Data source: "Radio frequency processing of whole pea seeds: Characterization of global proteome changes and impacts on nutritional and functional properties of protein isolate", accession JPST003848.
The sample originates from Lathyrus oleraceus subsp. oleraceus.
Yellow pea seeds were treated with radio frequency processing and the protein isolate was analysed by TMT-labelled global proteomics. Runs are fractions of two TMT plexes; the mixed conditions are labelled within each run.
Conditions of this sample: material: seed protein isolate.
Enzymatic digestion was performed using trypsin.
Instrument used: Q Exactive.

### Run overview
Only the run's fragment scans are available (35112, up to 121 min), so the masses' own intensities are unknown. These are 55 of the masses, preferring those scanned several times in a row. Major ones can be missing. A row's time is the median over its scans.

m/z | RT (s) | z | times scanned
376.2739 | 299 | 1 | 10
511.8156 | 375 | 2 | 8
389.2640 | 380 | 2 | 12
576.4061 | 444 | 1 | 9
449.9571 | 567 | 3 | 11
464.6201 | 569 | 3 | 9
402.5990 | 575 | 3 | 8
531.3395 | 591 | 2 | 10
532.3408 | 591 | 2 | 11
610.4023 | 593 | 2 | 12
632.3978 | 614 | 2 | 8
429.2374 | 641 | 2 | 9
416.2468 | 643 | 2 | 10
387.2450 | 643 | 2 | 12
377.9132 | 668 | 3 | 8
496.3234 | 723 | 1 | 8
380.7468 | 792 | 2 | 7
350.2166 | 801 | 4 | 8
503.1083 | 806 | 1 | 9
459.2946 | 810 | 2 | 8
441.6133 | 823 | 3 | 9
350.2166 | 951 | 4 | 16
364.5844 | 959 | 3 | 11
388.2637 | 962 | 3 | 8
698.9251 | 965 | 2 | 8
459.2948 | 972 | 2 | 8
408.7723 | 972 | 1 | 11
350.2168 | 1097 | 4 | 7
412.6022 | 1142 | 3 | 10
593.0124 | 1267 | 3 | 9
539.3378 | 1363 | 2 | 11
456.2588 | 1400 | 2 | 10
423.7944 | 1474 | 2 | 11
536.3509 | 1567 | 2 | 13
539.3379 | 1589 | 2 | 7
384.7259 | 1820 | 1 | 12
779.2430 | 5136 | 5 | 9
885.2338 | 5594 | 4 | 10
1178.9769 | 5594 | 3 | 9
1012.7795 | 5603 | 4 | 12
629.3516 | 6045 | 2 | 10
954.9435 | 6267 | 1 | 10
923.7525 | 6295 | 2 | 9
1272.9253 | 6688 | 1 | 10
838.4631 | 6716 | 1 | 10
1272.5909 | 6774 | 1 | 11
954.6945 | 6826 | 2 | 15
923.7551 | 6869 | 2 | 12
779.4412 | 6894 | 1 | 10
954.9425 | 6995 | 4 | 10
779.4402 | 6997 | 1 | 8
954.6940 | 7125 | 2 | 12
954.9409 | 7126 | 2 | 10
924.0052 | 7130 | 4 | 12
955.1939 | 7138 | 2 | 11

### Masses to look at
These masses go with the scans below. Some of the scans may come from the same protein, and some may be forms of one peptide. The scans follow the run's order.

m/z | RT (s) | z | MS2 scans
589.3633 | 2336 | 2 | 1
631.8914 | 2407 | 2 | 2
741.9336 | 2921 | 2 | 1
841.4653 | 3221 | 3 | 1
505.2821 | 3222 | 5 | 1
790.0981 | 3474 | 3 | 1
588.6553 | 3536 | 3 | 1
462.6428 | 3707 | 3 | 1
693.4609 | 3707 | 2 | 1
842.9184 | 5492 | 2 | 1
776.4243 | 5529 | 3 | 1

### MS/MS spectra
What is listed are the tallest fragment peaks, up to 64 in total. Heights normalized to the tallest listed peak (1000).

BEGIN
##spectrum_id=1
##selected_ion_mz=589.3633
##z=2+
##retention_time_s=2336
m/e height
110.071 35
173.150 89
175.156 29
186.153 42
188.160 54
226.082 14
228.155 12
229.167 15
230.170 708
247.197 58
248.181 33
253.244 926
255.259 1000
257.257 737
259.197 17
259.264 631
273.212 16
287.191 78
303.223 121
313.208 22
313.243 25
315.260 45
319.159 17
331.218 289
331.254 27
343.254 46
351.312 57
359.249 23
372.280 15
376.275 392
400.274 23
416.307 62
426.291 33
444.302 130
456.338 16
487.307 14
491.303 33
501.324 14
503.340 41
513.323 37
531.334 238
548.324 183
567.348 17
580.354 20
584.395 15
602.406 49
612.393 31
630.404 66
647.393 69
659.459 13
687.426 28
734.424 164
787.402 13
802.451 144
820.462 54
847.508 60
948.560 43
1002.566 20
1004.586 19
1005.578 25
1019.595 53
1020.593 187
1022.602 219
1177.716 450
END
Peak assignments: 376.275 y(1), 647.393 y(4), 734.424 y(5), 847.508 y(6), 331.218 b(1), 444.302 b(2), 531.334 b(3), 802.451 b(6), 359.249 y(1)-NH3, 426.291 b(2)-H2O, 513.323 b(3)-H2O, 303.223 a(1), 416.307 a(2), 503.340 a(3), 580.354 p-H2O(2+), 1177.716 p, 230.170 cleaved tag
First choice: [+229.1629]-TISSSPK[+229.1629] (0.35); [+229.1629]-TVLSGDK[+229.1629] (0.05)
More than one peptide fits the precursor and some of the fragments.
From: DUF7028 domain-containing protein (KIW84_070731, A0A9D4VIL4), if the peptide is right

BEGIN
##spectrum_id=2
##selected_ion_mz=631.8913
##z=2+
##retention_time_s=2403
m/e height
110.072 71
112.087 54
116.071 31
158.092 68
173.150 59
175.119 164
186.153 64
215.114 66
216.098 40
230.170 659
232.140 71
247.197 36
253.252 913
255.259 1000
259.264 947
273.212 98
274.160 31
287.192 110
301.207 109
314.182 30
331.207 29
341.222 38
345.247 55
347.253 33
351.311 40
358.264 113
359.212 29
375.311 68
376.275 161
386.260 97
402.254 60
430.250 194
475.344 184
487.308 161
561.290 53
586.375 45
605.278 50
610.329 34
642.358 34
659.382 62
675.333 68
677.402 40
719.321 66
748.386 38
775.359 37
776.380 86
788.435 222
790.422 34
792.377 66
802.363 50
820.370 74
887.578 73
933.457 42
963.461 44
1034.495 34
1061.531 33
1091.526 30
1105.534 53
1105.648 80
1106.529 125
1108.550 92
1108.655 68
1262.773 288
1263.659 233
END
Peak assignments: 376.275 y(1), 475.344 y(2), 677.402 y(4), 287.192 b(1), 386.260 b(2), 487.308 b(3), 586.375 b(4), 788.435 b(6), 358.264 a(2), 1262.773 p, 230.170 cleaved tag
First choice: [+229.1629]-GVTVSDVK[+229.1629] (0.99)
From: Beta-galactosidase (KIW84_030866, A0A9D4XTJ1)

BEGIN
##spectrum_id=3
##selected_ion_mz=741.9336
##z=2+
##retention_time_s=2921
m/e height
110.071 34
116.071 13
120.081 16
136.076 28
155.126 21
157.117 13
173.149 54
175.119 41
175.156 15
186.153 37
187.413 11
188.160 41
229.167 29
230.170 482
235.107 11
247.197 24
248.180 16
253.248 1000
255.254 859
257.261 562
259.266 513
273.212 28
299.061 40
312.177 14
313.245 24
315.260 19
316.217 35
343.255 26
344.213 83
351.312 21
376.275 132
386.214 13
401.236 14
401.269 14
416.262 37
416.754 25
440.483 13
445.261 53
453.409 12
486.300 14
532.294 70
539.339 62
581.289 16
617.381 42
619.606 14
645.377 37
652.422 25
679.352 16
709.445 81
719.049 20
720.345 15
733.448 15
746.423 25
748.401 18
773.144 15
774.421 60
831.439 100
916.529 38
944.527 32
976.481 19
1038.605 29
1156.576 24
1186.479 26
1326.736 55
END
Peak assignments: 376.275 y(1), 539.339 y(2), 652.422 y(3), 709.445 y(4), 1038.605 y(7), 344.213 b(1), 445.261 b(2), 532.294 b(3), 645.377 b(4), 774.421 b(5), 831.439 b(6), 944.527 b(7), 316.217 a(1), 617.381 a(4), 746.423 a(5), 916.529 a(7), 136.076 immonium Y, 230.170 cleaved tag
First choice: [+229.1629]-NTSLEGLYK[+229.1629] (0.99)
From: Puromycin-sensitive aminopeptidase (KIW84_070865, A0A9D4ZV57)

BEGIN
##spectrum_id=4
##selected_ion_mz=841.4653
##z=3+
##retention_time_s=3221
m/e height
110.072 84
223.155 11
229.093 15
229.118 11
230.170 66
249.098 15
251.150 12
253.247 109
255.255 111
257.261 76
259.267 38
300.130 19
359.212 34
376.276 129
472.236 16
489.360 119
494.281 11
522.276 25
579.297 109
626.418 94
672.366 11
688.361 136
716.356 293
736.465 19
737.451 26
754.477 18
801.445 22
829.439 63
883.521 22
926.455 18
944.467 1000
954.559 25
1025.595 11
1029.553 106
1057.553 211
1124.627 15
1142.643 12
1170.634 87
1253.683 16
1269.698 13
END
Peak assignments: 376.276 y(1), 489.360 y(2), 626.418 y(3), 754.477 y(4), 883.521 y(5), 954.559 y(6), 1025.595 y(7), 1253.683 y(9), 359.212 b(1), 522.276 b(2), 579.297 b(3), 716.356 b(4), 829.439 b(5), 944.467 b(6), 1057.553 b(7), 1170.634 b(8), 1269.698 b(9), 736.465 y(4)-H2O, 737.451 y(4)-NH3, 926.455 b(6)-H2O, 494.281 a(2), 688.361 a(4), 801.445 a(5), 1029.553 a(7), 1142.643 a(8), 223.155 internal-HI-CO, 229.093 internal-NN, 229.118 internal-ID, 251.150 internal-HI, 300.130 internal-NNA, 110.072 immonium H, 230.170 cleaved tag
First choice: [+229.1629]-EYGHIDILVNNAAEQHLK[+229.1629] (0.99)
From: NADPH-dependent aldehyde reductase 1 (KIW84_040221, A0A9D4X4R2)

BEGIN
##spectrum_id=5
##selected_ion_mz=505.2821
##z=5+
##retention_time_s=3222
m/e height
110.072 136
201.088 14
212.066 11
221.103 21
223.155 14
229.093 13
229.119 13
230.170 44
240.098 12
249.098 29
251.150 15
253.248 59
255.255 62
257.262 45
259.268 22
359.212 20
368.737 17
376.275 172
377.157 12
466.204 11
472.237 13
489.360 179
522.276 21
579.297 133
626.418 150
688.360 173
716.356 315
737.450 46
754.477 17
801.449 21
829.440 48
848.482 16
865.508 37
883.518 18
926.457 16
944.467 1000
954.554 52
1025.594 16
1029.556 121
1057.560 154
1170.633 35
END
Same neutral mass as scan 4, at another charge and at about the same time. The peaks in common include scan 4's b(8), y(1), y(2), y(3), y(4), y(5), y(6) and y(7).
Peak assignments: 376.275 y(1), 489.360 y(2), 626.418 y(3), 754.477 y(4), 883.518 y(5), 954.554 y(6), 1025.594 y(7), 359.212 b(1), 522.276 b(2), 579.297 b(3), 716.356 b(4), 829.440 b(5), 944.467 b(6), 1057.560 b(7), 1170.633 b(8), 737.450 y(4)-NH3, 865.508 y(5)-H2O, 926.457 b(6)-H2O, 688.360 a(4), 801.449 a(5), 1029.556 a(7), 201.088 internal-AE, 223.155 internal-HI-CO, 229.093 internal-NN, 229.119 internal-ID, 251.150 internal-HI, 466.204 internal-AEQH, 110.072 immonium H, 230.170 cleaved tag
First choice: [+229.1629]-EYGHIDILVNNAAEQHLK[+229.1629] (0.99)
From: NADPH-dependent aldehyde reductase 1 (KIW84_040221, A0A9D4X4R2)

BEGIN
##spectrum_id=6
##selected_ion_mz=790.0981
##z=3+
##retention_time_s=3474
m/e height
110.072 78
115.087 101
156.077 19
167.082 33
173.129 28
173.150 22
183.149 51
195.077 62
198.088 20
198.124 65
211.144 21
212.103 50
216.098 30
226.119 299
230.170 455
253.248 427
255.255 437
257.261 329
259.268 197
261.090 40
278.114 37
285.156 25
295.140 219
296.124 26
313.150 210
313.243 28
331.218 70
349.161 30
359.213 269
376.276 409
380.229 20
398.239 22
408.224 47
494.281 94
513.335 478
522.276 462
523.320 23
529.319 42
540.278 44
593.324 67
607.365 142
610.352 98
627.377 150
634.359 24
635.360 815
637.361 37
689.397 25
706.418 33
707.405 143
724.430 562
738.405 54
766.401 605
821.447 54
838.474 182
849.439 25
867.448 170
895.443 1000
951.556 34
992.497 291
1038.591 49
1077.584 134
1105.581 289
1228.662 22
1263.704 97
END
Peak assignments: 376.276 y(1), 513.335 y(2), 627.377 y(3), 724.430 y(4), 838.474 y(5), 951.556 y(6), 1038.591 y(7), 1263.704 y(9), 359.213 b(1), 522.276 b(2), 635.360 b(3), 766.401 b(4), 895.443 b(5), 992.497 b(6), 1105.581 b(7), 610.352 y(3)-NH3, 706.418 y(4)-H2O, 707.405 y(4)-NH3, 821.447 y(5)-NH3, 331.218 a(1), 494.281 a(2), 607.365 a(3), 738.405 a(4), 867.448 a(5), 1077.584 a(7), 183.149 internal-PL-CO, 198.088 internal-QS-H2O, 198.124 internal-PQ-CO, 211.144 internal-PL, 212.103 internal-NP, 216.098 internal-QS, 226.119 internal-PQ, 261.090 internal-ME, 295.140 internal-PQS-H2O, 313.150 internal-PQS, 349.161 internal-PNH, 540.278 internal-PQSIN, 110.072 immonium H, 230.170 cleaved tag
First choice: [+229.1629]-EYLMEPLPQSINPNHK[+229.1629] (0.99)
From: NADPH-dependent aldehyde reductase 1 (KIW84_040221, A0A9D4X4R2)

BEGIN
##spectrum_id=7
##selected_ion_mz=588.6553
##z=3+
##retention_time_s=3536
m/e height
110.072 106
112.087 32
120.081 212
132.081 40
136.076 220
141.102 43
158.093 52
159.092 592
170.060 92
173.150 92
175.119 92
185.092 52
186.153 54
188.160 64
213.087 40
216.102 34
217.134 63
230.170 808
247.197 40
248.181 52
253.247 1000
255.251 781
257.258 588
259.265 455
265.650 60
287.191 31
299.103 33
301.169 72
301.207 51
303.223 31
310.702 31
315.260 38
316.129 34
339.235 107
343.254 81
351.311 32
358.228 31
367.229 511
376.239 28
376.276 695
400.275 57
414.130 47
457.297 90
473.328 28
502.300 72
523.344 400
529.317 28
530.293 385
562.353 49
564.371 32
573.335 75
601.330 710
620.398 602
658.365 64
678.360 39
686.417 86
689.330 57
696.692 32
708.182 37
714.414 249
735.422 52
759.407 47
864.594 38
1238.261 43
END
Peak assignments: 376.276 y(1), 523.344 y(2), 620.398 y(3), 310.702 y(3)(2+), 735.422 y(4), 367.229 b(1), 530.293 b(2), 265.650 b(2)(2+), 601.330 b(3), 301.169 b(3)(2+), 714.414 b(4), 339.235 a(1), 502.300 a(2), 573.335 a(3), 686.417 a(4), 185.092 internal-DP-CO, 213.087 internal-DP, 316.129 internal-WE, 110.072 immonium H, 120.081 immonium F, 136.076 immonium Y, 159.092 immonium W, 230.170 cleaved tag
First choice: [+229.1629]-HYAIWEDPFK[+229.1629] (0.99)
From: Puromycin-sensitive aminopeptidase (KIW84_070865, A0A9D4ZV57)

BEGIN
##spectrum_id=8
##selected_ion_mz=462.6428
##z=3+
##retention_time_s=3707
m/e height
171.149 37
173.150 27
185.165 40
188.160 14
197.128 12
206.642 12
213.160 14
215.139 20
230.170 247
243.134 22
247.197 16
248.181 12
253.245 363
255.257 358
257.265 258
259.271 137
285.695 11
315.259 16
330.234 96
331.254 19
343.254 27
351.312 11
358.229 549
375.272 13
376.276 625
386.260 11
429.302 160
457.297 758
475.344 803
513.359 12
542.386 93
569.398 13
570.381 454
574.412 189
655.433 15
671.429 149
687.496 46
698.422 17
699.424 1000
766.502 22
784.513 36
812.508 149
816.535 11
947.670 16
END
Peak assignments: 376.276 y(1), 475.344 y(2), 574.412 y(3), 687.496 y(4), 816.535 y(5), 358.229 b(1), 457.297 b(2), 570.381 b(3), 699.424 b(4), 812.508 b(5), 330.234 a(1), 429.302 a(2), 542.386 a(3), 671.429 a(4), 784.513 a(5), 185.165 internal-VI-CO, 213.160 internal-VI, 215.139 internal-IE-CO, 243.134 internal-IE, 230.170 cleaved tag
First choice: [+229.1629]-QVIELVVK[+229.1629] (0.99)
From: NADPH-dependent aldehyde reductase 1 (KIW84_040221, A0A9D4X4R2)

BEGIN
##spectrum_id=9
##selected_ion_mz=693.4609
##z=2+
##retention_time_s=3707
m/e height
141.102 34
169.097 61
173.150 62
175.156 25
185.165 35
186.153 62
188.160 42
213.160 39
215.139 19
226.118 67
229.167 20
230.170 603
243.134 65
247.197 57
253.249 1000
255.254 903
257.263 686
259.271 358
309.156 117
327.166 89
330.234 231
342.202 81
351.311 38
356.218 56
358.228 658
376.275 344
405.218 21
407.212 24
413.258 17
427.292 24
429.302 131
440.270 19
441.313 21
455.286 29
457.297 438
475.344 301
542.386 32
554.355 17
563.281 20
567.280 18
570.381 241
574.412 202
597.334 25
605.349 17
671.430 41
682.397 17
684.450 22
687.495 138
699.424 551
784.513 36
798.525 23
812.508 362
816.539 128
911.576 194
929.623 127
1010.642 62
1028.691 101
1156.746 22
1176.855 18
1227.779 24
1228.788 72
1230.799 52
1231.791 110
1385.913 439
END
The same neutral mass as scan 8, in a different charge state and at about the same time. Recurring here: that scan's b(3), b(4), b(5), y(1), y(2), y(3), y(4) and y(5).
Peak assignments: 376.275 y(1), 475.344 y(2), 574.412 y(3), 687.495 y(4), 816.539 y(5), 929.623 y(6), 1028.691 y(7), 358.228 b(1), 457.297 b(2), 570.381 b(3), 699.424 b(4), 812.508 b(5), 911.576 b(6), 1010.642 b(7), 798.525 y(5)-H2O, 440.270 b(2)-NH3, 682.397 b(4)-NH3, 330.234 a(1), 429.302 a(2), 542.386 a(3), 671.430 a(4), 784.513 a(5), 684.450 p-H2O(2+), 1385.913 p, 185.165 internal-VI-CO, 213.160 internal-VI, 215.139 internal-IE-CO, 243.134 internal-IE, 342.202 internal-VIE, 356.218 internal-IEL, 455.286 internal-VIEL, 230.170 cleaved tag
First choice: [+229.1629]-QVIELVVK[+229.1629] (0.99)
From: NADPH-dependent aldehyde reductase 1 (KIW84_040221, A0A9D4X4R2)

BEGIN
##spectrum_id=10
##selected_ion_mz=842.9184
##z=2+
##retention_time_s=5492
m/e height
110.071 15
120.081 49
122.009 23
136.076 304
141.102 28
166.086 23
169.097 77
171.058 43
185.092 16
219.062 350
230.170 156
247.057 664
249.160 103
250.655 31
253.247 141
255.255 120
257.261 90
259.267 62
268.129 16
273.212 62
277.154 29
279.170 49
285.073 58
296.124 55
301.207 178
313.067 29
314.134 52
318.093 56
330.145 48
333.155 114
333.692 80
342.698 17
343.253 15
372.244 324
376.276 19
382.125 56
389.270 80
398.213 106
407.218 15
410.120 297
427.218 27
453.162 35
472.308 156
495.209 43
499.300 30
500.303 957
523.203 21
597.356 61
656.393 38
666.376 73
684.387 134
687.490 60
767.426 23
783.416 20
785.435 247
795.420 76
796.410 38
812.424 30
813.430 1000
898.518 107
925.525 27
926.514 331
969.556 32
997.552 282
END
Peak assignments: 166.086 y(1), 279.170 y(2), 301.207 b(1), 372.244 b(2), 500.303 b(3), 597.356 b(4), 684.387 b(5), 813.430 b(6), 926.514 b(7), 997.552 b(8), 666.376 b(5)-H2O, 795.420 b(6)-H2O, 796.410 b(6)-NH3, 273.212 a(1), 472.308 a(3), 656.393 a(5), 785.435 a(6), 898.518 a(7), 969.556 a(8), 141.102 internal-AP-CO, 169.097 internal-AP, 185.092 internal-PS, 219.062 internal-PC[+45.9877]-CO, 247.057 internal-PC[+45.9877], 249.160 internal-YL-CO, 277.154 internal-YL, 285.073 internal-C[+45.9877]Y-CO, 296.124 internal-PSE-H2O, 313.067 internal-C[+45.9877]Y, 314.134 internal-PSE, 318.093 internal-APC[+45.9877], 410.120 internal-PC[+45.9877]Y, 427.218 internal-PSEI, 523.203 internal-PC[+45.9877]YL, 120.081 immonium F, 136.076 immonium Y, 230.170 cleaved tag
First choice: [+229.1629]-AAQPSEIAPC[+45.9877]YLF (0.90)
From: NADPH-dependent aldehyde reductase 1 (KIW84_040221, A0A9D4X4R2)

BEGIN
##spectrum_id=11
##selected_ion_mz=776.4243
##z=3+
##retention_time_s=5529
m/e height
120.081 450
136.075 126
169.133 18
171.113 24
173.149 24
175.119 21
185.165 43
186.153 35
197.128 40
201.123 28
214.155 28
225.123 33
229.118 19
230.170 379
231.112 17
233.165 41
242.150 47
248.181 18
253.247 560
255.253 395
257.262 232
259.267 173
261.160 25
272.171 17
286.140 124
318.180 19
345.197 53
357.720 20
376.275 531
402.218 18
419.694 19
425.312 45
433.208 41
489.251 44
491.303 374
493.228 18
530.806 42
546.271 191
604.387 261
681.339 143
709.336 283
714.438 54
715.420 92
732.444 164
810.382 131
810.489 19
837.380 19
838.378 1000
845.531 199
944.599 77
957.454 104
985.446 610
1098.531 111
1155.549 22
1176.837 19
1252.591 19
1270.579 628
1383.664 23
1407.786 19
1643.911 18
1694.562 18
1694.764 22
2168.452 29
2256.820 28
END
Peak assignments: 376.275 y(1), 491.303 y(2), 604.387 y(3), 732.444 y(4), 845.531 y(5), 944.599 y(6), 345.197 b(1), 402.218 b(2), 489.251 b(3), 546.271 b(4), 709.336 b(5), 838.378 b(6), 985.446 b(7), 1098.531 b(8), 1155.549 b(9), 1270.579 b(10), 1383.664 b(11), 714.438 y(4)-H2O, 715.420 y(4)-NH3, 357.720 y(4)-H2O(2+), 681.339 a(5), 810.382 a(6), 957.454 a(7), 171.113 internal-LG, 201.123 internal-DI-CO, 214.155 internal-LQ-CO, 229.118 internal-DI, 233.165 internal-FL-CO, 242.150 internal-LQ, 261.160 internal-FL, 286.140 internal-LGD, 318.180 internal-FLG, 433.208 internal-FLGD, 120.081 immonium F, 136.075 immonium Y, 230.170 cleaved tag
First choice: [+229.1629]-DGSGYEFLGDIVLQLDK[+229.1629] (0.99)
From: Puromycin-sensitive aminopeptidase (KIW84_070865, A0A9D4ZV57)

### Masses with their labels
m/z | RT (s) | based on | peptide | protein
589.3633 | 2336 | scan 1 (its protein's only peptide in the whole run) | [+229.1629]-TISSSPK[+229.1629] (only a guess) | DUF7028 domain-containing protein (A0A9D4VIL4), if the peptide is right (rests on one peptide)
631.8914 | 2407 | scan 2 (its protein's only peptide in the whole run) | [+229.1629]-GVTVSDVK[+229.1629] | Beta-galactosidase (A0A9D4XTJ1) (rests on one peptide)
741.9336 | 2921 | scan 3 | [+229.1629]-NTSLEGLYK[+229.1629] | Puromycin-sensitive aminopeptidase (A0A9D4ZV57)
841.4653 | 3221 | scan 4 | [+229.1629]-EYGHIDILVNNAAEQHLK[+229.1629] | NADPH-dependent aldehyde reductase 1 (A0A9D4X4R2)
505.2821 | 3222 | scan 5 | [+229.1629]-EYGHIDILVNNAAEQHLK[+229.1629] | NADPH-dependent aldehyde reductase 1 (A0A9D4X4R2)
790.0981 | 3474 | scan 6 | [+229.1629]-EYLMEPLPQSINPNHK[+229.1629] | NADPH-dependent aldehyde reductase 1 (A0A9D4X4R2)
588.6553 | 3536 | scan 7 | [+229.1629]-HYAIWEDPFK[+229.1629] | Puromycin-sensitive aminopeptidase (A0A9D4ZV57)
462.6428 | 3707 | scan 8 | [+229.1629]-QVIELVVK[+229.1629] | NADPH-dependent aldehyde reductase 1 (A0A9D4X4R2)
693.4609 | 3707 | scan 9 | [+229.1629]-QVIELVVK[+229.1629] | NADPH-dependent aldehyde reductase 1 (A0A9D4X4R2)
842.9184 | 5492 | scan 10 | [+229.1629]-AAQPSEIAPC[+45.9877]YLF | NADPH-dependent aldehyde reductase 1 (A0A9D4X4R2)
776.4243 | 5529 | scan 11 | [+229.1629]-DGSGYEFLGDIVLQLDK[+229.1629] | Puromycin-sensitive aminopeptidase (A0A9D4ZV57)

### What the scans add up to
- Scans 3, 7 and 11: 3 peptides of Puromycin-sensitive aminopeptidase (KIW84_070865, A0A9D4ZV57). These scans cover residues 200-208, 269-278 and 911-927 of its 981 residues.
- Scans 4, 5, 6, 8, 9 and 10: 4 peptides of NADPH-dependent aldehyde reductase 1 (KIW84_040221, A0A9D4X4R2). These scans cover residues 20-35, 115-140 and 256-268 of its 293 residues.